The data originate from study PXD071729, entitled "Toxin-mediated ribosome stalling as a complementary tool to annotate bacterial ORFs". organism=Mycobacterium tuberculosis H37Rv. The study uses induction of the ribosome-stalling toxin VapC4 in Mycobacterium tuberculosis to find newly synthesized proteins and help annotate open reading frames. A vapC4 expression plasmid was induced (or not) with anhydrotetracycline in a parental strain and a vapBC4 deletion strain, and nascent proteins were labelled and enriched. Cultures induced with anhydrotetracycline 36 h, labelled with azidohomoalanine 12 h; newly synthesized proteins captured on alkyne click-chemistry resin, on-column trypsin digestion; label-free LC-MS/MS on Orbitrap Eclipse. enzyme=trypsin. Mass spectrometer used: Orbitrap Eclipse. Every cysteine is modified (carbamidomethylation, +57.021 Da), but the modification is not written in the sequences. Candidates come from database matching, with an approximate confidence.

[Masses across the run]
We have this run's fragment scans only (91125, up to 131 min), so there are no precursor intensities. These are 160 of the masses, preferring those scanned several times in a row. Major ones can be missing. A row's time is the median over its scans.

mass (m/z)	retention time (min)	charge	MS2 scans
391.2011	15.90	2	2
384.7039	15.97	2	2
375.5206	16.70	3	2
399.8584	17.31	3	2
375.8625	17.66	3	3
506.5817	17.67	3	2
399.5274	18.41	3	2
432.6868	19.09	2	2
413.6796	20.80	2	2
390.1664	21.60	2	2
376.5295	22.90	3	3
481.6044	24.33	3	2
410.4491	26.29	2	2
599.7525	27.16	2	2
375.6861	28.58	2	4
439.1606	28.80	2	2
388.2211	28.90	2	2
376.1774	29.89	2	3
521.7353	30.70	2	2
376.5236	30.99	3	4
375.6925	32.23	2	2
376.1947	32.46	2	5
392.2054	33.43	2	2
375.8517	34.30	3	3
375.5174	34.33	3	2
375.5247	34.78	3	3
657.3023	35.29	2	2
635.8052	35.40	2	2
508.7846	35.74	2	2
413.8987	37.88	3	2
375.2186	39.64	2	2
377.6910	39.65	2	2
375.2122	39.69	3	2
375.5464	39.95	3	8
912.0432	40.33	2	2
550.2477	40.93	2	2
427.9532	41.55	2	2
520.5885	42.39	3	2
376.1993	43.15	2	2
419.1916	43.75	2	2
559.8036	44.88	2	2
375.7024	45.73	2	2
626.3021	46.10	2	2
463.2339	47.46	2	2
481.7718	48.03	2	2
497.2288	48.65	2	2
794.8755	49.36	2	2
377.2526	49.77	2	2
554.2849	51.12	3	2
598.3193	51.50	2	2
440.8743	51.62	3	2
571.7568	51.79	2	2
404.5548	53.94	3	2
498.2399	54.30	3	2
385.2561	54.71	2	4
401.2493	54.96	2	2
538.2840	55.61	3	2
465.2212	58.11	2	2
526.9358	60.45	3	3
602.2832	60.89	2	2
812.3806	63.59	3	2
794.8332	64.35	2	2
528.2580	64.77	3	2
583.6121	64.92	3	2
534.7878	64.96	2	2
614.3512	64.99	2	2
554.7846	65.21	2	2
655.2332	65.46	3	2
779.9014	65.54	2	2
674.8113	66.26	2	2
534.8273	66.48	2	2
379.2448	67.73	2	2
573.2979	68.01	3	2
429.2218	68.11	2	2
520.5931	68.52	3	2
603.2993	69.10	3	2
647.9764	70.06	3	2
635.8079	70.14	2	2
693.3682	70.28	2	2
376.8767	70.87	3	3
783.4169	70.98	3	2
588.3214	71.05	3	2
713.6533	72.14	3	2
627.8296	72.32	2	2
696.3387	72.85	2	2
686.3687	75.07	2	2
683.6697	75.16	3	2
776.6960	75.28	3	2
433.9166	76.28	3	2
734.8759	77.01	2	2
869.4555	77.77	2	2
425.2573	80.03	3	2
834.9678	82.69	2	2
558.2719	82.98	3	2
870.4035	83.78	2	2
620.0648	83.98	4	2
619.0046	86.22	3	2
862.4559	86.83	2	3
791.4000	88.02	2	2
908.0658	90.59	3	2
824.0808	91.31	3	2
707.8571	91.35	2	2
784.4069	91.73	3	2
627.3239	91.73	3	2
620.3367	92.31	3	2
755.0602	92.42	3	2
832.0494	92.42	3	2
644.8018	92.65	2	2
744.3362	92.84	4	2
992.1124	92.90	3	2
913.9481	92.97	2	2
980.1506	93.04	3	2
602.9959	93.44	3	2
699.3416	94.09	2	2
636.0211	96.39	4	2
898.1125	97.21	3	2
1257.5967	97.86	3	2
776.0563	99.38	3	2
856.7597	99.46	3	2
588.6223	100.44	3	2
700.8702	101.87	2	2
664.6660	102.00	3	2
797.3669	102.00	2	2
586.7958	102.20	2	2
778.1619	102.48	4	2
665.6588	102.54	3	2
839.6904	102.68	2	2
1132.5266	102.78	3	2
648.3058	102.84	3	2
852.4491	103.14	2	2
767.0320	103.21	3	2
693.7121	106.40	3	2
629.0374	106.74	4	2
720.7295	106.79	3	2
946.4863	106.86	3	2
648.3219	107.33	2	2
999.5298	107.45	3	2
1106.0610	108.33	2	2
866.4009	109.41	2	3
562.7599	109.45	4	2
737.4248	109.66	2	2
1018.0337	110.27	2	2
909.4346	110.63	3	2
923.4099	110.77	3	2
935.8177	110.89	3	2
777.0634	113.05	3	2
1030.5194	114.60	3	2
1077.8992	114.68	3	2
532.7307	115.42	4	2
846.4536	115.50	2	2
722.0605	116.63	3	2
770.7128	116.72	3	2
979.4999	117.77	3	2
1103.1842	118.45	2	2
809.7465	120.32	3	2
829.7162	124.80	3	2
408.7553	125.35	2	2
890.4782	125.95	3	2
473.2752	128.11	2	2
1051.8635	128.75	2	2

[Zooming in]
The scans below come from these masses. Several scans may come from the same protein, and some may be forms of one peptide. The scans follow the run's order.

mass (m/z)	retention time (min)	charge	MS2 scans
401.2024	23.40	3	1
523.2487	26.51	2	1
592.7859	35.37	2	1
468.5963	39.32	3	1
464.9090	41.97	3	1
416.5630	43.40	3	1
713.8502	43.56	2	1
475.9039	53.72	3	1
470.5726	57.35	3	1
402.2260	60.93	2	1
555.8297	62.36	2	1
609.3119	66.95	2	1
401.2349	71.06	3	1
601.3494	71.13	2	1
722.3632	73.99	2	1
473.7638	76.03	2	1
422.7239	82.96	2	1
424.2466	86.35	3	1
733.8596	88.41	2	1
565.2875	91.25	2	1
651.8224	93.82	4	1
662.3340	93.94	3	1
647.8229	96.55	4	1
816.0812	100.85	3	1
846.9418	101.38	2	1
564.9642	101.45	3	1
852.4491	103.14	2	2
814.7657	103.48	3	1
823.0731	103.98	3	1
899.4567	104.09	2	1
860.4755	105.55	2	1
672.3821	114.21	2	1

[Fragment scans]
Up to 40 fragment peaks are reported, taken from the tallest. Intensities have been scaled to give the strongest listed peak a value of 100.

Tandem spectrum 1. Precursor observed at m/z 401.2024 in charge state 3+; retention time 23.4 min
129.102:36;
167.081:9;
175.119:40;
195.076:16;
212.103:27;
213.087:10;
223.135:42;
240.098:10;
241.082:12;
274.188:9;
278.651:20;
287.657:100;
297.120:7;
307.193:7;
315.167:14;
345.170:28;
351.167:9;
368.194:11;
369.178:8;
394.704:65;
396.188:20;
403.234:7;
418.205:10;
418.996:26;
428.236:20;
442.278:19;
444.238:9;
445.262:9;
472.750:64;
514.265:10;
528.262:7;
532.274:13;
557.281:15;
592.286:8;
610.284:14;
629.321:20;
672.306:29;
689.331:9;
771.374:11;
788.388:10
Fragment ions: 175.12 (y(1) +R) | 445.26 (y(4) +GGR) | 223.14 (y(4)++) | 287.66 (y(5)++ +E) | 689.33 (y(6) +D) | 345.17 (y(6)++) | 394.70 (y(7)++ +V) | 444.24 (y(8)++ +V) | 472.75 (y(9)++ +G) | 428.24 (y(4)-NH3) | 557.28 (y(5)-NH3) | 278.65 (y(5)-H2O++) | 672.31 (y(6)-NH3) | 771.37 (y(7)-NH3) | 528.26 (y(10)-H2O++) | 240.10 (b(2)-H2O) | 241.08 (b(2)-NH3) | 297.12 (b(3)-H2O) | 396.19 (b(4)-H2O) | 610.28 (b(6)-H2O)
Call: QEGVVDEGGRR (confidence 99%)
Protein: Homoserine dehydrogenase (hom, P9WPX1)

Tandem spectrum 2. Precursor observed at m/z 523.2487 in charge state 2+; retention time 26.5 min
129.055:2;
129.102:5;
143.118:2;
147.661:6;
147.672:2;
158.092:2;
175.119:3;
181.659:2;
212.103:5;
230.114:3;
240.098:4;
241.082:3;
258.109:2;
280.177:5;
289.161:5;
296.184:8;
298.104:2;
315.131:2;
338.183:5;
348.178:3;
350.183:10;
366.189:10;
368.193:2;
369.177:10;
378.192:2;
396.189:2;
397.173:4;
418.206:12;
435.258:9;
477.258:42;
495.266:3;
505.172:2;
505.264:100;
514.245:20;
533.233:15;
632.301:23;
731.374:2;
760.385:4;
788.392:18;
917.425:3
Compared with scan 1, the neutral mass is about 156.10 Da lighter. Recurring here: scan 1's y(1). Moved by the same mass, divided by the ion's charge: that scan's y(4) to 289.16 (y(3) here), y(6) to 533.23 (y(5) here), y(8)++ to 366.19 (y(7)++ here).
Fragment ions: 175.12 (y(1) +R) | 289.16 (y(3) +GG) | 418.21 (y(4) +E) | 533.23 (y(5) +D) | 632.30 (y(6) +V) | 731.37 (y(7) +V) | 366.19 (y(7)++) | 788.39 (y(8) +G) | 917.43 (y(9) +E) | 258.11 (b(2) +QE) | 315.13 (b(3) +G) | 158.09 (y(1)-NH3) | 240.10 (b(2)-H2O) | 241.08 (b(2)-NH3) | 298.10 (b(3)-NH3) | 396.19 (b(4)-H2O) | 397.17 (b(4)-NH3) | 230.11 (a(2)) | 514.25 (prec-H2O++)
Call: QEGVVDEGGR (confidence 99%)
Protein: Homoserine dehydrogenase (hom, P9WPX1)

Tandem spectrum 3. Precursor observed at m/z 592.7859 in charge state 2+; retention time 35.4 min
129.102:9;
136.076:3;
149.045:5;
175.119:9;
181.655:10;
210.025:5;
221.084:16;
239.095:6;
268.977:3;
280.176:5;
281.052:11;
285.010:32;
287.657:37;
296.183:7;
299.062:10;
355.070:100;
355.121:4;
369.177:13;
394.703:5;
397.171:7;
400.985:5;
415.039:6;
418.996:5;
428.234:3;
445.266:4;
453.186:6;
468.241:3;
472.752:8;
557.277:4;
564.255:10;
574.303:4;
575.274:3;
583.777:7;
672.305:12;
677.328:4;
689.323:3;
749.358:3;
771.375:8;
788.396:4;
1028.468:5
Compared with scan 1, this peptide measures about 17.03 Da lighter. Shared peaks include that scan's y(1), y(4), y(5)++, y(6), y(7)++ and y(9)++.
Fragment ions: 175.12 (y(1) +R) | 445.27 (y(4) +GGR) | 574.30 (y(5) +E) | 287.66 (y(5)++) | 689.32 (y(6) +D) | 788.40 (y(7) +V) | 394.70 (y(7)++) | 472.75 (y(9)++ +GV) | 397.17 (b(4)) | 428.23 (y(4)-NH3) | 557.28 (y(5)-NH3) | 672.31 (y(6)-NH3) | 771.38 (y(7)-NH3) | 369.18 (a(4)) | 583.78 (prec-H2O++)
Call: (-17.03)-QEGVVDEGGRR (confidence 99%)
Protein: Homoserine dehydrogenase (hom, P9WPX1)

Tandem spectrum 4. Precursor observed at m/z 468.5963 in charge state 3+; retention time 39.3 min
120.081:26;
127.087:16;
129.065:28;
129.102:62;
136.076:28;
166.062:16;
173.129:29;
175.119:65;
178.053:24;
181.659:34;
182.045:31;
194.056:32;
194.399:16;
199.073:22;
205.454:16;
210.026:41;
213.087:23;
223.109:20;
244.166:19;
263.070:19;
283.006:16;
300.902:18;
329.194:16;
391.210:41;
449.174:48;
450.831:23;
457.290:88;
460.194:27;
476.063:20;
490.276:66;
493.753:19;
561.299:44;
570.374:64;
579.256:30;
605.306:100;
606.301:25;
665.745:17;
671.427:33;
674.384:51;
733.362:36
Fragment ions: 244.17 (y(2) +PK) | 457.29 (y(4) +GR) | 570.37 (y(5) +I) | 671.43 (y(6) +T) | 391.21 (b(3) +RYA) | 490.28 (b(4) +V) | 605.31 (b(5) +D) | 733.36 (b(6) +Q) | 129.10 (y(1)-H2O) | 493.75 (b(9)-H2O++) | 136.08 (immonium Y)
Call: RYAVDQTIGRPK (confidence 99%)
Protein: Probable restriction system protein Mrr (mrr, I6Y9K2)

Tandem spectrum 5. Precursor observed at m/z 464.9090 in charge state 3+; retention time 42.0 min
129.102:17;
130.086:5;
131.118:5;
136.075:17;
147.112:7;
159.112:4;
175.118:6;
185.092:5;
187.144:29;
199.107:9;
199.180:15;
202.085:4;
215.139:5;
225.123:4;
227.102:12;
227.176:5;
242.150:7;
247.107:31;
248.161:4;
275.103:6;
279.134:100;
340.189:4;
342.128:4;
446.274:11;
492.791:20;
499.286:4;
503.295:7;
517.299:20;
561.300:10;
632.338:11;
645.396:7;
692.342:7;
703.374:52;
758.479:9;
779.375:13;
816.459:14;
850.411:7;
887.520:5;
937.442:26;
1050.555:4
Fragment ions: 147.11 (y(1) +K) | 446.27 (y(4) +GNK) | 561.30 (y(5) +D) | 692.34 (y(6) +M) | 779.38 (y(7) +S) | 850.41 (y(8) +A) | 937.44 (y(9) +S) | 242.15 (b(2) +IQ) | 129.10 (y(1)-H2O) | 130.09 (y(1)-NH3) | 225.12 (b(2)-NH3)
Call: IQTISASMDGNKK (confidence 99%)
Protein: Probable diacyglycerol O-acyltransferase tgs2 (tgs2, P9WKC7)
Apparently also in the isolation window: EYDPELKPATTK (3+), giving 248.16 (y(2)) | 517.30 (y(5)) | 645.40 (y(6)) | 758.48 (y(7)) | 887.52 (y(8))

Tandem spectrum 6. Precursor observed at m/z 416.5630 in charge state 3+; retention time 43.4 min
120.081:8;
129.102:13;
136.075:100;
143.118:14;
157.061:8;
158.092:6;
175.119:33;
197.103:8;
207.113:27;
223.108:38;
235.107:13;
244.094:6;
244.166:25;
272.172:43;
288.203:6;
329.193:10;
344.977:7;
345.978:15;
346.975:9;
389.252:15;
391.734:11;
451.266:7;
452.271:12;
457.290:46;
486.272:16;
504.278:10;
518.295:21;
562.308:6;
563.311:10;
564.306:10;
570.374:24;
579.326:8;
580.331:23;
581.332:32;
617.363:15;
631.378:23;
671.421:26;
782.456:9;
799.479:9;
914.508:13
Compared with scan 4, this peptide measures about 156.10 Da lighter. The peaks in common include that scan's y(2), y(4), y(5) and y(6). Moved by the same mass: scan 4's b(3) to 235.11 (b(2) here).
Fragment ions: 244.17 (y(2) +PK) | 457.29 (y(4) +GR) | 570.37 (y(5) +I) | 671.42 (y(6) +T) | 799.48 (y(7) +Q) | 914.51 (y(8) +D) | 235.11 (b(2) +YA) | 129.10 (y(1)-H2O) | 782.46 (y(7)-NH3) | 391.73 (y(7)-NH3++) | 207.11 (a(2)) | 244.09 (int. DQ) | 136.08 (immonium Y)
Call: YAVDQTIGRPK (confidence 99%)
Protein: Probable restriction system protein Mrr (mrr, I6Y9K2)

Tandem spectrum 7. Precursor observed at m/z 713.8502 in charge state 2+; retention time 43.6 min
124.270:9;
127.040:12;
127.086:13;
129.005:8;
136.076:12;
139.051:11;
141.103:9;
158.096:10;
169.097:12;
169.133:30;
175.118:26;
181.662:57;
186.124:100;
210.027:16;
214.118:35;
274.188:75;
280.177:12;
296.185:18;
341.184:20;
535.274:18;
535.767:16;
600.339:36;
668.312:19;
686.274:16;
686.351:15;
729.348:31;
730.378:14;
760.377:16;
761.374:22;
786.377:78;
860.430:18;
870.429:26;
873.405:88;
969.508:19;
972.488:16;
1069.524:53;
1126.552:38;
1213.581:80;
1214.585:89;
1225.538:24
Fragment ions: 175.12 (y(1) +R) | 274.19 (y(2) +V) | 729.35 (y(6)) | 786.38 (y(7) +G) | 873.41 (y(8) +S) | 972.49 (y(9) +V) | 1069.52 (y(10) +P) | 535.27 (y(10)++) | 1126.55 (y(11) +G) | 1213.58 (y(12) +S) | 214.12 (b(2) +NV) | 186.12 (a(2)) | 341.18 (int. VSGP) | 1214.59 (y(12) iso1)
Call: NVSGPVSGPNEDVR (confidence 99%)
Protein: Cobalamin biosynthesis protein CobIJ (cobIJ, P9WGB3)

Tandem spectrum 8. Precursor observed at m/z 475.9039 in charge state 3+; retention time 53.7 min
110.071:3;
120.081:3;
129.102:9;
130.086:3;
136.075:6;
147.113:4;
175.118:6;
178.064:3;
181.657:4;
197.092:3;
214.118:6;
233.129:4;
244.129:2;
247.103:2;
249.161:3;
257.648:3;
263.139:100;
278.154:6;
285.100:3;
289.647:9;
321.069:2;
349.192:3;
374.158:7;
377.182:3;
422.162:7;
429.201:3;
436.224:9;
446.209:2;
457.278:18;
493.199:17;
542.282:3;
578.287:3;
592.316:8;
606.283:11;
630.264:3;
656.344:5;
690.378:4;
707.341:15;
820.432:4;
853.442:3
Fragment ions: 147.11 (y(1) +K) | 278.15 (y(2) +M) | 349.19 (y(3) +A) | 436.22 (y(4) +S) | 592.32 (y(6) +GV) | 707.34 (y(7) +D) | 820.43 (y(8) +I) | 285.10 (b(2) +M(+15.99)H) | 422.16 (b(3) +H) | 493.20 (b(4) +A) | 247.10 (b(4)++) | 606.28 (b(5) +L) | 446.21 (b(8)++ +IDG) | 129.10 (y(1)-H2O) | 130.09 (y(1)-NH3) | 429.20 (b(4)-CH4SO) | 542.28 (b(5)-CH4SO) | 578.29 (a(5)) | 244.13 (int. GVS) | 110.07 (immonium H)
Call: M(+15.99)HHALIDGVSAMK (confidence 99%)
Protein: Probable diacyglycerol O-acyltransferase tgs2 (tgs2, P9WKC7)

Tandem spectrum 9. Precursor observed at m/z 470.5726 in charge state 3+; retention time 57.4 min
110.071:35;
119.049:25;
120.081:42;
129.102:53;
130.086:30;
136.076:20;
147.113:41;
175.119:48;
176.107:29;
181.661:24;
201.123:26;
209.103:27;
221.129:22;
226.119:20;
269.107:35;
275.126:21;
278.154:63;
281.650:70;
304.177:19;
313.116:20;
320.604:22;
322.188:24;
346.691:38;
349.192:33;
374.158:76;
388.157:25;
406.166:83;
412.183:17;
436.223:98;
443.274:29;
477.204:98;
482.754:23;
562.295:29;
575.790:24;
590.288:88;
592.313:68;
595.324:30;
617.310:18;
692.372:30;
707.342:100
Relative to scan 8, the neutral mass is about 15.99 Da lighter. The peaks in common include scan 8's y(1), y(2), y(3), y(4), y(6) and y(7). Shifted by that mass: that scan's b(2) to 269.11, b(3) to 406.17, b(4) to 477.20, b(5) to 590.29.
Fragment ions: 147.11 (y(1) +K) | 278.15 (y(2) +M) | 349.19 (y(3) +A) | 436.22 (y(4) +S) | 592.31 (y(6) +GV) | 707.34 (y(7) +D) | 269.11 (b(2) +MH) | 406.17 (b(3) +H) | 477.20 (b(4) +A) | 590.29 (b(5) +L) | 129.10 (y(1)-H2O) | 130.09 (y(1)-NH3) | 562.30 (y(11)-H2O++) | 388.16 (b(3)-H2O) | 209.10 (int. HA) | 275.13 (int. HH) | 322.19 (int. HAL) | 110.07 (immonium H)
Call: MHHALIDGVSAMK (confidence 99%)
Protein: Probable diacyglycerol O-acyltransferase tgs2 (tgs2, P9WKC7)

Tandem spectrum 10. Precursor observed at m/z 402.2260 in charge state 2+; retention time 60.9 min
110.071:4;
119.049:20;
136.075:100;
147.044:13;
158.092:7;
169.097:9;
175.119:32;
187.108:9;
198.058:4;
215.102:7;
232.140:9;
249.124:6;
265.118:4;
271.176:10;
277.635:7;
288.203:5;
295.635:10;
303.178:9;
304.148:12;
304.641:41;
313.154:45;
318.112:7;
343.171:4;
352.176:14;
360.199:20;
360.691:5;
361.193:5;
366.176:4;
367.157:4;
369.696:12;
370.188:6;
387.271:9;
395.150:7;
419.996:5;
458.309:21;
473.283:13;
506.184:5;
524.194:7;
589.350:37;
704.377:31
Fragment ions: 175.12 (y(1) +R) | 288.20 (y(2) +L) | 387.27 (y(3) +V) | 458.31 (y(4) +A) | 589.35 (y(5) +M) | 704.38 (y(6) +D) | 215.10 (b(2) +VD) | 158.09 (y(1)-NH3) | 271.18 (y(2)-NH3) | 187.11 (a(2)) | 318.11 (int. DMA)
Call: VDMAVLR (confidence 99%)
Protein: Probable restriction system protein Mrr (mrr, I6Y9K2)

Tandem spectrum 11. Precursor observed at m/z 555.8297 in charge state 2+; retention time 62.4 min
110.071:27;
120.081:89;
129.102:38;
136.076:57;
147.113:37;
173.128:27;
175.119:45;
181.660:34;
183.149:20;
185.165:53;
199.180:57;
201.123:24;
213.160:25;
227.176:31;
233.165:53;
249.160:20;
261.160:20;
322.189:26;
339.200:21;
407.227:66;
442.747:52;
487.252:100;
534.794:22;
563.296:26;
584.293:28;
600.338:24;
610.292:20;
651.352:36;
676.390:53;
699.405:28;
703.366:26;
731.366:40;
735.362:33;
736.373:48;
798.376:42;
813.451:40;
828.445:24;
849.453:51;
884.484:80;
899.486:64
Fragment ions: 147.11 (y(1) +K) | 676.39 (y(6)) | 813.45 (y(7) +H) | 407.23 (y(7)++) | 884.48 (y(8) +A) | 442.75 (y(8)++) | 227.18 (b(2) +LL) | 339.20 (b(6)++) | 129.10 (y(1)-H2O) | 199.18 (a(2)) | 322.19 (int. LAH) | 110.07 (immonium H)
Call: LLAHLESSLK (confidence 99%)
Protein: Probable diacyglycerol O-acyltransferase tgs2 (tgs2, P9WKC7)
Apparently also in the isolation window: VLAEVLPQDK (2+), giving 213.16 (b(2)) | 487.25 (y(4)) | 600.34 (y(5)) | 699.41 (y(6)) | 828.45 (y(7)) | 899.49 (y(8))

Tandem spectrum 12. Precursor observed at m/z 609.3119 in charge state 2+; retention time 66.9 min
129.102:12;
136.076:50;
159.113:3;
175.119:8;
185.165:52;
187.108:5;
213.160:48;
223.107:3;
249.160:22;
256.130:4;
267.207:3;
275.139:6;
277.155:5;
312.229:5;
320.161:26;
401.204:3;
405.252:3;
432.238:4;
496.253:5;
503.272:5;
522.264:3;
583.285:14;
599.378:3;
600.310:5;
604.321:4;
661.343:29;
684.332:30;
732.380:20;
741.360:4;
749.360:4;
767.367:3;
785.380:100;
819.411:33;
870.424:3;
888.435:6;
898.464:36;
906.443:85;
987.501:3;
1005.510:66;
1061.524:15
Fragment ions: 175.12 (y(1) +R) | 496.25 (y(4) +SFS) | 583.29 (y(5) +S) | 684.33 (y(6) +T) | 785.38 (y(7) +T) | 898.46 (y(8) +I) | 1061.52 (y(9) +Y) | 320.16 (b(3) +GVY) | 767.37 (y(7)-H2O) | 522.26 (y(9)-H2O++) | 129.10 (a(2)) | 600.31 (prec-H2O++) | 249.16 (int. YI-CO) | 277.16 (int. YI) | 136.08 (immonium Y)
Call: GVYITTSSFSR (confidence 99%)
Protein: Probable restriction system protein Mrr (mrr, I6Y9K2)
Apparently also in the isolation window: VLVSSAGTAWAR (2+), giving 213.16 (b(2)) | 312.23 (b(3)) | 432.24 (y(3)) | 503.27 (y(4)) | 604.32 (y(5)) | 661.34 (y(6)) | 732.38 (y(7)) | 819.41 (y(8)) | 906.44 (y(9)) | 1005.51 (y(10))

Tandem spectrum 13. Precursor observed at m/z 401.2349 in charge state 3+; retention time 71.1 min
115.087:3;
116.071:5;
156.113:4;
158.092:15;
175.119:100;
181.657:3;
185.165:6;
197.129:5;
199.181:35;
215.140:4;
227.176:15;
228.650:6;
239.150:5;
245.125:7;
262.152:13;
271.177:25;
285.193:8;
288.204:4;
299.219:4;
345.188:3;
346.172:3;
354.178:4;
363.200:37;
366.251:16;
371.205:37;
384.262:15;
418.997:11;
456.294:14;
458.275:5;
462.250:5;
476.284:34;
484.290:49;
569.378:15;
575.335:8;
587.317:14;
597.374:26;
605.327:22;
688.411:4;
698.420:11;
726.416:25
Fragment ions: 175.12 (y(1) +R) | 262.15 (y(2) +S) | 363.20 (y(3) +T) | 476.28 (y(4) +L) | 605.33 (y(5) +E) | 371.21 (b(3) +VRD) | 484.29 (b(4) +L) | 597.37 (b(5) +L) | 726.42 (b(6) +E) | 158.09 (y(1)-NH3) | 245.13 (y(2)-NH3) | 345.19 (y(3)-H2O) | 346.17 (y(3)-NH3) | 458.28 (y(4)-H2O) | 587.32 (y(5)-H2O) | 239.15 (b(2)-NH3) | 354.18 (b(3)-NH3) | 456.29 (a(4)) | 569.38 (a(5)) | 698.42 (a(6)) | 197.13 (int. LT-H2O) | 199.18 (int. LL-CO) | 215.14 (int. LT) | 227.18 (int. LL)
Call: VRDLLELTSR (confidence 99%)
Protein: Probable diacyglycerol O-acyltransferase tgs2 (tgs2, P9WKC7)

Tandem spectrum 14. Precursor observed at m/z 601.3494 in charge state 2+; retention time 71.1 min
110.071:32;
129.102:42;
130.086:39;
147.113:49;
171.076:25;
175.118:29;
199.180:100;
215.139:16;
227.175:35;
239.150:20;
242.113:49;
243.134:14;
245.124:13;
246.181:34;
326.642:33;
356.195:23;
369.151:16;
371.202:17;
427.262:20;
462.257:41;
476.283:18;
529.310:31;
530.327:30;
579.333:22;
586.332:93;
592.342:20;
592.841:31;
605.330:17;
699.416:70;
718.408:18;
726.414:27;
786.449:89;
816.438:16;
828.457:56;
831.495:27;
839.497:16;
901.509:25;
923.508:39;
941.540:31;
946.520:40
The same neutral mass as scan 13, in a different charge state and at about the same time. Shared peaks include scan 13's b(3), b(6), y(1), y(4) and y(5).
Fragment ions: 175.12 (y(1) +R) | 476.28 (y(4) +LTS) | 605.33 (y(5) +E) | 718.41 (y(6) +L) | 831.50 (y(7) +L) | 946.52 (y(8) +D) | 371.20 (b(3) +VRD) | 726.41 (b(6) +LLE) | 839.50 (b(7) +L) | 245.12 (y(2)-NH3) | 239.15 (b(2)-NH3) | 592.34 (prec-H2O++) | 592.84 (prec-NH3++)
Call: VRDLLELTSR (confidence 99%)
Protein: Probable diacyglycerol O-acyltransferase tgs2 (tgs2, P9WKC7)
Apparently also in the isolation window: STALELGPSGIR (2+), giving 529.31 (y(5)) | 586.33 (y(6)) | 699.42 (y(7)) | 828.46 (y(8)) | 941.54 (y(9))

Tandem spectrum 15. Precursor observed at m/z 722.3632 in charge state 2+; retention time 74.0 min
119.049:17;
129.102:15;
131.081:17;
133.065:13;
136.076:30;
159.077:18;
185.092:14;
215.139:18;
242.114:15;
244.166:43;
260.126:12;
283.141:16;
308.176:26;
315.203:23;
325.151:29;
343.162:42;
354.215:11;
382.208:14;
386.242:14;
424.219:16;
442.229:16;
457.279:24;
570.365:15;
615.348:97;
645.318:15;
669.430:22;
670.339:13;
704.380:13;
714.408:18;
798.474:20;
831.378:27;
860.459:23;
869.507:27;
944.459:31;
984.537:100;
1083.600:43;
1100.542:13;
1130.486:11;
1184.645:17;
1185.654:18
Fragment ions: 645.32 (y(5)) | 831.38 (y(7) +AD) | 944.46 (y(8) +I) | 1100.54 (y(10) +GV) | 215.14 (a(2))
Call: ELTGVIADFHGER (confidence 90%)
Protein: Uncharacterized HTH-type transcriptional regulator Rv1830 (Rv1830, P9WME5)

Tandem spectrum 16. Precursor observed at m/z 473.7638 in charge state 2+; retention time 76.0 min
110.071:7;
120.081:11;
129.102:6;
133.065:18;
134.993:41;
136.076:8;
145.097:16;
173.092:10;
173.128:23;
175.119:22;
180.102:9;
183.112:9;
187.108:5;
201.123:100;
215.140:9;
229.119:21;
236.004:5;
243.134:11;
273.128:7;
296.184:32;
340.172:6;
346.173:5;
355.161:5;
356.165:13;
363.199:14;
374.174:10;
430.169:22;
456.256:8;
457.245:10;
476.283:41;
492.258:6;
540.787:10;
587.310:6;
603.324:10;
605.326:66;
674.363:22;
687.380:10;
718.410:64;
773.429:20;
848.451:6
Against scan 13, the neutral mass is about 255.17 Da lighter. Recurring here: scan 13's y(1), y(3), y(4) and y(5). Shifted by that mass: scan 13's b(4) to 229.12 (b(2) here).
Fragment ions: 175.12 (y(1) +R) | 363.20 (y(3) +TS) | 476.28 (y(4) +L) | 605.33 (y(5) +E) | 718.41 (y(6) +L) | 229.12 (b(2) +DL) | 346.17 (y(3)-NH3) | 587.31 (y(5)-H2O) | 201.12 (a(2)) | 215.14 (int. LT) | 243.13 (int. LE)
Call: DLLELTSR (confidence 99%)
Protein: Probable diacyglycerol O-acyltransferase tgs2 (tgs2, P9WKC7)

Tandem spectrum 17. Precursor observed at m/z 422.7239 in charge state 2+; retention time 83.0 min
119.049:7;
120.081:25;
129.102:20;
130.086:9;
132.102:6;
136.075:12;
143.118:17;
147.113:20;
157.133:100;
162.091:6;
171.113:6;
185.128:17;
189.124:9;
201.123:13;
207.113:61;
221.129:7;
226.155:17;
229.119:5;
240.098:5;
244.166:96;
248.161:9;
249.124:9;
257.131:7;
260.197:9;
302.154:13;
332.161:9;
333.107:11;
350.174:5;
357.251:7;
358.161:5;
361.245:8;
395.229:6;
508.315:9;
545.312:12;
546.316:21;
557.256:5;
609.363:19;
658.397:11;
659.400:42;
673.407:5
Fragment ions: 132.10 (y(1) +I) | 189.12 (y(2) +G) | 229.12 (b(2) +DL) | 358.16 (b(3) +E) | 557.26 (b(5) +QA) | 171.11 (y(2)-H2O) | 201.12 (a(2))
Call: DLEQAVGI (confidence 90%)
Protein: Probable diacyglycerol O-acyltransferase tgs2 (tgs2, P9WKC7)

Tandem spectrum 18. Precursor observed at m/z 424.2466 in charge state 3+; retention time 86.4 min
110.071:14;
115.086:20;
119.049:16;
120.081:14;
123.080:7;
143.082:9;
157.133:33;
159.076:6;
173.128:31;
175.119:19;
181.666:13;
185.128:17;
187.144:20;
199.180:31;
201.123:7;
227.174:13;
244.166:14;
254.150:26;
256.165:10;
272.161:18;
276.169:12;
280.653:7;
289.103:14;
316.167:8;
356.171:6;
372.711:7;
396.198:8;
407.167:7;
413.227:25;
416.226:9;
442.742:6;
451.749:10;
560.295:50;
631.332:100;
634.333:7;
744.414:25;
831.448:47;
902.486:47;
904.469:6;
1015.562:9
Fragment ions: 175.12 (y(1) +R) | 276.17 (y(2) +T) | 413.23 (y(3) +H) | 560.30 (y(4) +F) | 280.65 (y(4)++) | 631.33 (y(5) +A) | 316.17 (y(5)++) | 744.41 (y(6) +I) | 372.71 (y(6)++) | 831.45 (y(7) +S) | 416.23 (y(7)++) | 902.49 (y(8) +A) | 451.75 (y(8)++) | 1015.56 (y(9) +L) | 143.08 (b(2) +AA) | 256.17 (b(3) +I) | 396.20 (y(3)-NH3) | 442.74 (y(8)-H2O++) | 115.09 (a(2)) | 157.13 (int. AI-CO) | 159.08 (int. AS) | 173.13 (int. SI-CO) | 185.13 (int. AI) | 199.18 (int. IL-CO) | 201.12 (int. SI) | 227.17 (int. IL) | 254.15 (int. LAS-H2O) | 272.16 (int. LAS) | 356.17 (int. AFH) | 110.07 (immonium H) | 120.08 (immonium F)
Call: AAILASIAFHTR (confidence 99%)
Protein: Homoserine dehydrogenase (hom, P9WPX1)

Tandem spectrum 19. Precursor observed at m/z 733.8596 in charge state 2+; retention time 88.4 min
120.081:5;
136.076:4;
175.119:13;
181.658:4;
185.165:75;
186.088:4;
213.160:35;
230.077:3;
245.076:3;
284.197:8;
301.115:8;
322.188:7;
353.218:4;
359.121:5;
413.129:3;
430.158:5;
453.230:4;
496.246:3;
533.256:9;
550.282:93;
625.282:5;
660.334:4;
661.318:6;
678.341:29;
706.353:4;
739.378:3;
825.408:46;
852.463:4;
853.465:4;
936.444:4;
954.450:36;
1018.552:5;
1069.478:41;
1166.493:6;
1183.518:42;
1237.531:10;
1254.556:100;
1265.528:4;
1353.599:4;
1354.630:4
Fragment ions: 175.12 (y(1) +R) | 322.19 (y(2) +F) | 453.23 (y(3) +M) | 550.28 (y(4) +P) | 678.34 (y(5) +Q) | 825.41 (y(6) +F) | 954.45 (y(7) +E) | 1069.48 (y(8) +D) | 1183.52 (y(9) +N) | 1254.56 (y(10) +A) | 213.16 (b(2) +LV) | 284.20 (b(3) +A) | 533.26 (y(4)-NH3) | 661.32 (y(5)-NH3) | 936.44 (y(7)-H2O) | 1166.49 (y(9)-NH3) | 1237.53 (y(10)-NH3) | 496.25 (b(5)-NH3) | 625.28 (b(6)-NH3) | 185.17 (a(2)) | 186.09 (int. AN) | 230.08 (int. ND) | 245.08 (int. DE) | 301.12 (int. AND) | 359.12 (int. NDE) | 430.16 (int. ANDE) | 120.08 (immonium F)
Call: LVANDEFQPMFR (confidence 99%)
Protein: Probable diacyglycerol O-acyltransferase tgs2 (tgs2, P9WKC7)

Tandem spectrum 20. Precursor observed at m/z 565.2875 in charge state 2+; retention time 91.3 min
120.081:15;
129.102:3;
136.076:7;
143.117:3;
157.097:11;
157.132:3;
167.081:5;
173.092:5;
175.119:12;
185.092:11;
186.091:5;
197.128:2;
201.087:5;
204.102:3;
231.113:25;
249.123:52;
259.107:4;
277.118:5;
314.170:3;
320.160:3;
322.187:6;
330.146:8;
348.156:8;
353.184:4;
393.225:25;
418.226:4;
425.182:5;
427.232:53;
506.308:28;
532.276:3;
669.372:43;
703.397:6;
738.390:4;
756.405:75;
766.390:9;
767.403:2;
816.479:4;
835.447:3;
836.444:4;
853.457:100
Fragment ions: 175.12 (y(1) +R) | 322.19 (y(2) +F) | 393.23 (y(3) +A) | 506.31 (y(4) +I) | 669.37 (y(5) +Y) | 756.41 (y(6) +S) | 853.46 (y(7) +P) | 427.23 (y(7)++) | 277.12 (b(2) +EF) | 738.39 (y(6)-H2O) | 835.45 (y(7)-H2O) | 418.23 (y(7)-H2O++) | 259.11 (b(2)-H2O) | 249.12 (a(2)) | 157.10 (int. PS-CO) | 167.08 (int. PS-H2O) | 185.09 (int. PS) | 330.15 (int. PSY-H2O) | 348.16 (int. PSY) | 532.28 (int. PSYIA) | 120.08 (immonium F) | 136.08 (immonium Y)
Call: EFPSYIAFR (confidence 99%)
Protein: Probable restriction system protein Mrr (mrr, I6Y9K2)

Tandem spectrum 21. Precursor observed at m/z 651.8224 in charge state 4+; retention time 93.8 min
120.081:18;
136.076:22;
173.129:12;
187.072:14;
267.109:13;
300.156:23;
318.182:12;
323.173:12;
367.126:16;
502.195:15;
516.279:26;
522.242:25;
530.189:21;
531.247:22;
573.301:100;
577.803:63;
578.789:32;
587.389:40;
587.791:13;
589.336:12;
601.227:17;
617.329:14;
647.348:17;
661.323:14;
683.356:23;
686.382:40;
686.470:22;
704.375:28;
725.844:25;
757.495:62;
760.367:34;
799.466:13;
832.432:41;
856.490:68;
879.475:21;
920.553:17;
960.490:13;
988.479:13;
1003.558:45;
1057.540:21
Fragment ions: 647.35 (y(5)) | 704.38 (y(6) +G) | 832.43 (y(8) +GA) | 960.49 (y(9) +Q) | 1057.54 (y(10) +P) | 577.80 (y(11)++ +P) | 267.11 (b(2) +EH) | 531.25 (b(10)++) | 587.79 (b(11)++ +L) | 661.32 (b(12)++ +F) | 725.84 (b(13)++ +E) | 522.24 (b(10)-H2O++) | 323.17 (int. PPQ) | 120.08 (immonium F)
Call: EHPM(+15.99)HVGGLSLFEPPQGAGPEFVR (confidence 90%)
Protein: Probable diacyglycerol O-acyltransferase tgs2 (tgs2, P9WKC7)
Apparently also in the isolation window: GEIFGLLGPSGAGK (2+), giving 187.07 (b(2)) | 300.16 (b(3)) | 516.28 (y(6)) | 573.30 (y(7)) | 617.33 (b(6)) | 686.38 (y(8)) | 799.47 (y(9)) | 856.49 (y(10)) | 1003.56 (y(11))

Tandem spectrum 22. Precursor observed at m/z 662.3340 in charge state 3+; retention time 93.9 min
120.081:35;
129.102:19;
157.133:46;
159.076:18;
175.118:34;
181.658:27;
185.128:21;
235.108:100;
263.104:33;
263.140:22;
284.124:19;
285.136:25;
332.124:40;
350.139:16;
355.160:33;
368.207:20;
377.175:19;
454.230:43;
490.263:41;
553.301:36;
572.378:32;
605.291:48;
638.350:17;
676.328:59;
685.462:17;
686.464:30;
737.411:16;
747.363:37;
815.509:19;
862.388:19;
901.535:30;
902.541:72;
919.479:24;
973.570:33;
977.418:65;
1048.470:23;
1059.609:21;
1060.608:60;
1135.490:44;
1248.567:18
Fragment ions: 175.12 (y(1) +R) | 377.18 (y(3) +SD) | 490.26 (y(4) +L) | 605.29 (y(5) +D) | 676.33 (y(6) +A) | 747.36 (y(7) +A) | 862.39 (y(8) +D) | 977.42 (y(9) +D) | 1135.49 (y(11) +SA) | 1248.57 (y(12) +L) | 185.13 (b(2) +AL) | 638.35 (b(7)) | 737.41 (b(8) +V) | 157.13 (a(2)) | 284.12 (int. PAD) | 355.16 (int. PADA) | 454.23 (int. PADAV) | 553.30 (int. PADAVV)
Call: ALPADAVVLSADDAADLSDR (confidence 99%)
Protein: Uncharacterized protein (Rv2049c, O53491)
Apparently also in the isolation window: DFSASELGAIAIK (2+), giving 263.10 (b(2)) | 572.38 (y(6)) | 685.46 (y(7)) | 901.54 (y(9)) | 1059.61 (y(11))

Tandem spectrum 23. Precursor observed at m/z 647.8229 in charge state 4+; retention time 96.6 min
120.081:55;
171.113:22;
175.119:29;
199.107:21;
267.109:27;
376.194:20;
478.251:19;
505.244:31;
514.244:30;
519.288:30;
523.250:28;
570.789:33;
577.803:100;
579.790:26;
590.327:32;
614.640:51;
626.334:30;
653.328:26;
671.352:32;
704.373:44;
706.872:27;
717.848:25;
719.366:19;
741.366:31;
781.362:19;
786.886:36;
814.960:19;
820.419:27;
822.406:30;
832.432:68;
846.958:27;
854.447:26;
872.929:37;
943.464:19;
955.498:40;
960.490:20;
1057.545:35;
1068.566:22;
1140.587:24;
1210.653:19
Against scan 21, this peptide measures about 16.00 Da lighter. Shared peaks include scan 21's b(2), y(6), y(8), y(9), y(10) and y(11)++. Shifted by that mass, divided by the ion's charge: that scan's b(10)++ to 523.25, b(11)++ to 579.79, b(12)++ to 653.33, b(13)++ to 717.85.
Fragment ions: 175.12 (y(1) +R) | 704.37 (y(6)) | 832.43 (y(8) +GA) | 960.49 (y(9) +Q) | 1057.55 (y(10) +P) | 577.80 (y(11)++ +P) | 820.42 (y(23)+++) | 267.11 (b(2) +EH) | 523.25 (b(10)++) | 579.79 (b(11)++ +L) | 653.33 (b(12)++ +F) | 717.85 (b(13)++ +E) | 943.46 (y(9)-NH3) | 514.24 (b(10)-H2O++) | 570.79 (b(11)-H2O++) | 171.11 (int. GL) | 120.08 (immonium F)
Call: EHPMHVGGLSLFEPPQGAGPEFVR (confidence 90%)
Protein: Probable diacyglycerol O-acyltransferase tgs2 (tgs2, P9WKC7)

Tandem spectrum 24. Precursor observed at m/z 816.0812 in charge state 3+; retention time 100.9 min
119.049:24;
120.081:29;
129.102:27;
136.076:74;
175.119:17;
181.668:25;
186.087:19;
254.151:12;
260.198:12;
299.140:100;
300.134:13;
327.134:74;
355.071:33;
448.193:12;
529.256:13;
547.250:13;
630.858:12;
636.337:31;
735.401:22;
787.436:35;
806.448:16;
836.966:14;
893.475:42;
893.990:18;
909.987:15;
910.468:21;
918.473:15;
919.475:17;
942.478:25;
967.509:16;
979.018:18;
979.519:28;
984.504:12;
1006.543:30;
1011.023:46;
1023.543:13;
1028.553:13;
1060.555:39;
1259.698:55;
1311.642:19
Fragment ions: 636.34 (y(6)) | 735.40 (y(7) +V) | 806.45 (y(8) +A) | 893.48 (y(9) +S) | 1259.70 (y(13)) | 787.44 (y(16)++ +ADK) | 836.97 (y(17)++ +V) | 893.99 (y(18)++ +N) | 967.51 (y(19)++ +M(+15.99)) | 1011.02 (y(20)++ +S) | 1060.56 (y(21)++ +V) | 327.13 (b(2) +YY) | 129.10 (y(1)-H2O) | 979.02 (y(20)-CH4SO++) | 1028.55 (y(21)-CH4SO++) | 299.14 (a(2)) | 254.15 (int. PGV) | 120.08 (immonium F) | 136.08 (immonium Y) | 979.52 (y(20)-CH4SO++ iso1)
Call: YYVSM(+15.99)NVADKPGVLSAVAAEFAK (confidence 99%)
Protein: Homoserine dehydrogenase (hom, P9WPX1)

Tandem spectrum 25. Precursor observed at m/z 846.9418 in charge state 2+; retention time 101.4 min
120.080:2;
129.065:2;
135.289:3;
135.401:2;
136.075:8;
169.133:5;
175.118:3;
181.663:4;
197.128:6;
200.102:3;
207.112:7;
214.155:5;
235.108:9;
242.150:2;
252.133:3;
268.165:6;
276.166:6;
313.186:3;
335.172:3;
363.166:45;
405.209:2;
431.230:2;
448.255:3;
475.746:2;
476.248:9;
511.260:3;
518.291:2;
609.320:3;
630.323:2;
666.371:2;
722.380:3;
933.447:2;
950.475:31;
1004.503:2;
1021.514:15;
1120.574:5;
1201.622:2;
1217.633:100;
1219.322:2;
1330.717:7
Fragment ions: 175.12 (y(1) +R) | 276.17 (y(2) +T) | 405.21 (y(3) +E) | 518.29 (y(4) +I) | 722.38 (y(6) +GF) | 950.48 (y(8) +PM) | 475.75 (y(8)++) | 1021.51 (y(9) +A) | 511.26 (y(9)++) | 1120.57 (y(10) +V) | 1217.63 (y(11) +P) | 609.32 (y(11)++) | 1330.72 (y(12) +L) | 235.11 (b(2) +YA) | 363.17 (b(3) +Q) | 476.25 (b(4) +L) | 933.45 (y(8)-NH3) | 207.11 (a(2)) | 335.17 (a(3)) | 448.26 (a(4)) | 169.13 (int. PV-CO) | 197.13 (int. PV) | 200.10 (int. AQ) | 214.16 (int. QL-CO) | 242.15 (int. QL) | 268.17 (int. PVA) | 313.19 (int. AQL) | 120.08 (immonium F) | 136.08 (immonium Y)
Call: YAQLPVAPMGFIETR (confidence 99%)
Protein: Homoserine dehydrogenase (hom, P9WPX1)

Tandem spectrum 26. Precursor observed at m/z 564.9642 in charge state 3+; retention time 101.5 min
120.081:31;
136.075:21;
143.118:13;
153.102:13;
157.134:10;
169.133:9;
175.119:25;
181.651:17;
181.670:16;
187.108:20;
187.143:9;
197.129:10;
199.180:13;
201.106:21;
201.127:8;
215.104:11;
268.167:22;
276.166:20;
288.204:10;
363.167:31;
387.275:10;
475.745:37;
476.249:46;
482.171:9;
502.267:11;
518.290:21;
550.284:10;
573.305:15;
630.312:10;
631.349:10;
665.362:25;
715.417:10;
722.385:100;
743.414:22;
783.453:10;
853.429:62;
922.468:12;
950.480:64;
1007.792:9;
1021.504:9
The same neutral mass as scan 25, at another charge and at about the same time. The peaks in common include scan 25's b(4), y(1), y(2), y(4), y(6), y(8), y(8)++ and y(9).
Fragment ions: 175.12 (y(1) +R) | 276.17 (y(2) +T) | 518.29 (y(4) +IE) | 665.36 (y(5) +F) | 722.39 (y(6) +G) | 853.43 (y(7) +M) | 950.48 (y(8) +P) | 475.75 (y(8)++) | 1021.50 (y(9) +A) | 363.17 (b(3) +YAQ) | 476.25 (b(4) +L) | 573.31 (b(5) +P) | 743.41 (b(7) +VA) | 715.42 (a(7)) | 169.13 (int. PV-CO) | 197.13 (int. PV) | 268.17 (int. PVA) | 120.08 (immonium F) | 136.08 (immonium Y)
Call: YAQLPVAPMGFIETR (confidence 99%)
Protein: Homoserine dehydrogenase (hom, P9WPX1)

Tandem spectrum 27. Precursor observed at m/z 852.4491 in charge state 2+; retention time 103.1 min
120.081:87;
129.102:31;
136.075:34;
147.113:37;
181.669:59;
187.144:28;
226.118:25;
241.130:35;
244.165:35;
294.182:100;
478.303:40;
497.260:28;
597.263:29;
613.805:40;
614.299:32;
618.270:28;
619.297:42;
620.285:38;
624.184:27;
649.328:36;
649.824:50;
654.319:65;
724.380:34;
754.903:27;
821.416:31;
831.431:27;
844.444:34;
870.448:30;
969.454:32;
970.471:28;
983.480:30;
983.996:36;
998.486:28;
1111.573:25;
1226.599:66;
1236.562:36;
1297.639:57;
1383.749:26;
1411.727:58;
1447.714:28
Fragment ions: 147.11 (y(1) +K) | 294.18 (y(2) +F) | 478.30 (y(4) +AL) | 654.32 (b(6)) | 998.49 (b(10)) | 1111.57 (b(11) +L) | 1226.60 (b(12) +D) | 613.81 (b(12)++) | 1297.64 (b(13) +A) | 649.33 (b(13)++) | 129.10 (y(1)-H2O) | 241.13 (b(2)-NH3) | 120.08 (immonium F) | 649.82 (b(13)++ iso1)
Call: TRPPSDGSSLLDALFK (confidence 90%)
Protein: Probable diacyglycerol O-acyltransferase tgs2 (tgs2, P9WKC7)

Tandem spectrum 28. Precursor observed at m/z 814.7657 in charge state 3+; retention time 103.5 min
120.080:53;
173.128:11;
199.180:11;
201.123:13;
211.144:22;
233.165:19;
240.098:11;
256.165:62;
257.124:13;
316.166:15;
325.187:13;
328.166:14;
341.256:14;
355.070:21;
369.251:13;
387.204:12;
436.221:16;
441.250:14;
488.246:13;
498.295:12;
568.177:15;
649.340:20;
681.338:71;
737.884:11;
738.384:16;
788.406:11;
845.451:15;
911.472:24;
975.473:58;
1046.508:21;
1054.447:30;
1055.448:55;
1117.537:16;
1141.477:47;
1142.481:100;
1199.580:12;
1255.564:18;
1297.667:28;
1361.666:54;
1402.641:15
Fragment ions: 975.47 (y(8)) | 488.25 (y(8)++) | 1046.51 (y(9) +A) | 1117.54 (y(10) +A) | 1361.67 (y(12) +PF) | 681.34 (y(12)++) | 737.88 (y(13)++ +L) | 788.41 (y(14)++ +T) | 256.17 (b(3) +AAL) | 369.25 (b(4) +L) | 498.30 (b(5) +E) | 911.47 (y(8)-CH4SO) | 1297.67 (y(12)-CH4SO) | 649.34 (y(12)-CH4SO++) | 341.26 (a(4)) | 316.17 (int. PFA) | 387.20 (int. PFAA) | 120.08 (immonium F) | 738.38 (y(13)++ iso1)
Call: AALLEQQLTLPFAAPHSM(+15.99)FNVK (confidence 90%)
Protein: Probable diacyglycerol O-acyltransferase tgs2 (tgs2, P9WKC7)

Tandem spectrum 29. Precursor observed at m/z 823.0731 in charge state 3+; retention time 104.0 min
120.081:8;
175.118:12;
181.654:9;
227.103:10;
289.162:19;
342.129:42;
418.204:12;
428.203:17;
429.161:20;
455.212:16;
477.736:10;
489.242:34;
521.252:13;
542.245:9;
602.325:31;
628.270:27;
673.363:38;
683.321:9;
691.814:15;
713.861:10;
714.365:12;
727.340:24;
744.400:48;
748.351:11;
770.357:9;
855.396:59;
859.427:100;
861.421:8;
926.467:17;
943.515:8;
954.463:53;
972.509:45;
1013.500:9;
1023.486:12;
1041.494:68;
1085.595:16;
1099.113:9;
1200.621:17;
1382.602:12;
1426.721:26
Fragment ions: 175.12 (y(1) +R) | 289.16 (y(2) +N) | 418.20 (y(3) +E) | 489.24 (y(4) +A) | 602.33 (y(5) +L) | 673.36 (y(6) +A) | 744.40 (y(7) +A) | 859.43 (y(8) +D) | 972.51 (y(9) +I) | 1085.60 (y(10) +L) | 1200.62 (y(11) +D) | 1426.72 (y(13) +PE) | 713.86 (y(13)++) | 628.27 (b(6)) | 727.34 (b(7) +V) | 855.40 (b(8) +Q) | 428.20 (b(8)++) | 954.46 (b(9) +V) | 477.74 (b(9)++) | 1041.49 (b(10) +S) | 521.25 (b(10)++) | 691.81 (b(13)++ +PED) | 748.35 (b(14)++ +L) | 1023.49 (b(10)-H2O) | 926.47 (a(9)) | 1013.50 (a(10)) | 227.10 (int. PE) | 342.13 (int. PED) | 429.16 (int. SPED) | 455.21 (int. PEDL) | 683.32 (int. PEDLID) | 714.37 (y(13)++ iso1)
Call: RPSGDDVQVSPEDLIDAALAENR (confidence 99%)
Protein: Probable restriction system protein Mrr (mrr, I6Y9K2)

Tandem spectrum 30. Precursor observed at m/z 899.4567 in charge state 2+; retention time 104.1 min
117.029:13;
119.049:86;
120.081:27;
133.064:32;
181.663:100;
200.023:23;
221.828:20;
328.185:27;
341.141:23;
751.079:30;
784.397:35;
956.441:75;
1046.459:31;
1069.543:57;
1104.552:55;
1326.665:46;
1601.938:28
Fragment ions: 784.40 (y(6)) | 956.44 (y(8) +GD) | 1069.54 (y(9) +L) | 1326.67 (y(12) +SGL) | 120.08 (immonium F)
Call: EALSASGLLGDAFYVER (confidence 90%)
Protein: Cobalamin biosynthesis protein CobIJ (cobIJ, P9WGB3)

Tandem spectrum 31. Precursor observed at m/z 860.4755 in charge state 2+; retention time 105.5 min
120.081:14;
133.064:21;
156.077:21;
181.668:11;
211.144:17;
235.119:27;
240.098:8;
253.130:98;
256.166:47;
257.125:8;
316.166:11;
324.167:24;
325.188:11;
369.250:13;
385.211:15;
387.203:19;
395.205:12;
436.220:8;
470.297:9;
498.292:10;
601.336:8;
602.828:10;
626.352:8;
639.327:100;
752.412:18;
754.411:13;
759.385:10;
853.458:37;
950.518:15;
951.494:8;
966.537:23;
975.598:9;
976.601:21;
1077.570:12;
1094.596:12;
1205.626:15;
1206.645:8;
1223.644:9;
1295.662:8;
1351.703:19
Compared with scan 28, this peptide measures about 722.34 Da lighter. Recurring here: scan 28's b(3), b(4) and b(5). Moved by the same mass: scan 28's y(8) to 253.13 (y(2) here), y(9) to 324.17 (y(3) here), y(10) to 395.21 (y(4) here), y(12) to 639.33 (y(6) here).
Fragment ions: 156.08 (y(1) +H) | 253.13 (y(2) +P) | 324.17 (y(3) +A) | 395.21 (y(4) +A) | 639.33 (y(6) +PF) | 752.41 (y(7) +L) | 853.46 (y(8) +T) | 966.54 (y(9) +L) | 1094.60 (y(10) +Q) | 1351.70 (y(12) +EQ) | 256.17 (b(3) +AAL) | 369.25 (b(4) +L) | 498.29 (b(5) +E) | 626.35 (b(6) +Q) | 754.41 (b(7) +Q) | 235.12 (y(2)-H2O) | 1077.57 (y(10)-NH3) | 1205.63 (y(11)-NH3) | 602.83 (y(11)-H2O++) | 470.30 (a(5)) | 211.14 (int. LP) | 257.13 (int. QQ) | 316.17 (int. PFA) | 387.20 (int. PFAA) | 120.08 (immonium F)
Call: AALLEQQLTLPFAAPH (confidence 99%)
Protein: Probable diacyglycerol O-acyltransferase tgs2 (tgs2, P9WKC7)

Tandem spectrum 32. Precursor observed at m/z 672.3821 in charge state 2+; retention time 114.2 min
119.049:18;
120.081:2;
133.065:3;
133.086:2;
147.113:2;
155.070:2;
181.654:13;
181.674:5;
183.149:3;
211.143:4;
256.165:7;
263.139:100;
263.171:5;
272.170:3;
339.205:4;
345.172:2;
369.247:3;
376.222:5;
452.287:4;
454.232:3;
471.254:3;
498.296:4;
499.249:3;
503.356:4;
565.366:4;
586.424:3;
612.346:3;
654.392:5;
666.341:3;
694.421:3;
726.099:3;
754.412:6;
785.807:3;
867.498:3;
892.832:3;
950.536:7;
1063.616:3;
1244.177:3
Compared with scan 31, the neutral mass is about 376.19 Da lighter. Recurring here: that scan's b(3), b(4), b(5) and b(7). Shifted by that mass: scan 31's y(6) to 263.14 (y(2) here), y(7) to 376.22 (y(3) here).
Fragment ions: 263.14 (y(2) +PF) | 376.22 (y(3) +L) | 256.17 (b(3) +AAL) | 369.25 (b(4) +L) | 498.30 (b(5) +E) | 754.41 (b(7) +QQ) | 867.50 (b(8) +L) | 950.54 (b(9)-H2O) | 1063.62 (b(10)-H2O) | 183.15 (int. LP-CO) | 211.14 (int. LP) | 471.25 (int. QQLT) | 499.25 (int. LEQQ) | 120.08 (immonium F)
Call: AALLEQQLTLPF (confidence 99%)
Protein: Probable diacyglycerol O-acyltransferase tgs2 (tgs2, P9WKC7)

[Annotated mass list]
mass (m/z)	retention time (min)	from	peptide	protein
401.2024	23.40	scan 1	QEGVVDEGGRR	hom
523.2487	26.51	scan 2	QEGVVDEGGR	hom
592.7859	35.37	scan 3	(-17.03)-QEGVVDEGGRR	hom
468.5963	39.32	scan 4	RYAVDQTIGRPK	mrr
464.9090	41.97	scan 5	IQTISASMDGNKK	tgs2
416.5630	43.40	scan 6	YAVDQTIGRPK	mrr
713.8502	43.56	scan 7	NVSGPVSGPNEDVR	cobIJ
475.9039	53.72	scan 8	M(+15.99)HHALIDGVSAMK	tgs2
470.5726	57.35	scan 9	MHHALIDGVSAMK	tgs2
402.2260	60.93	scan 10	VDMAVLR	mrr
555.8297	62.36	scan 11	LLAHLESSLK	tgs2
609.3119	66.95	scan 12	GVYITTSSFSR	mrr
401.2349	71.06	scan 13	VRDLLELTSR	tgs2
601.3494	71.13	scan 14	VRDLLELTSR	tgs2
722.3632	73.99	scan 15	ELTGVIADFHGER	Rv1830
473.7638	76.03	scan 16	DLLELTSR	tgs2
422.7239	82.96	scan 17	DLEQAVGI	tgs2
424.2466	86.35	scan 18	AAILASIAFHTR	hom
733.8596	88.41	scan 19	LVANDEFQPMFR	tgs2
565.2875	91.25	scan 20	EFPSYIAFR	mrr
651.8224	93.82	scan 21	EHPM(+15.99)HVGGLSLFEPPQGAGPEFVR	tgs2
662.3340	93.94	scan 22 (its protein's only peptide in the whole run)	ALPADAVVLSADDAADLSDR	Uncharacterized protein (O53491) (rests on one peptide)
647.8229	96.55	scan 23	EHPMHVGGLSLFEPPQGAGPEFVR	tgs2
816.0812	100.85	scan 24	YYVSM(+15.99)NVADKPGVLSAVAAEFAK	hom
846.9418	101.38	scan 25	YAQLPVAPMGFIETR	hom
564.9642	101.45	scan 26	YAQLPVAPMGFIETR	hom
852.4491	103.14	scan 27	TRPPSDGSSLLDALFK	tgs2
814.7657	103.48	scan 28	AALLEQQLTLPFAAPHSM(+15.99)FNVK	tgs2
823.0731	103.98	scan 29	RPSGDDVQVSPEDLIDAALAENR	mrr
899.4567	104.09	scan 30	EALSASGLLGDAFYVER	cobIJ
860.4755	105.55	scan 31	AALLEQQLTLPFAAPH	tgs2
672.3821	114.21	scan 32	AALLEQQLTLPF	tgs2

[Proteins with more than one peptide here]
- Scans 1, 2, 3, 18, 24, 25 and 26: 5 peptides of Homoserine dehydrogenase (hom, P9WPX1). These scans cover residues 208-219, 340-377 and 387-397 of its 441 residues.
- Scans 4, 6, 10, 12, 20 and 29: 6 peptides of Probable restriction system protein Mrr (mrr, I6Y9K2). These scans cover residues 97-112, 127-149, 218-229 and 245-255 of its 306 residues.
- Scans 5, 8, 9, 11, 13, 14, 16, 17, 19, 21, 23, 27, 28, 31 and 32: 12 peptides of Probable diacyglycerol O-acyltransferase tgs2 (tgs2, P9WKC7). These scans cover residues 18-41, 47-58, 96-105, 137-149, 176-191, 209-230, 324-336 and 437-454 of its 454 residues.
- Scans 7 and 30: 2 peptides of Cobalamin biosynthesis protein CobIJ (cobIJ, P9WGB3). These scans cover residues 193-209 and 437-450 of its 508 residues.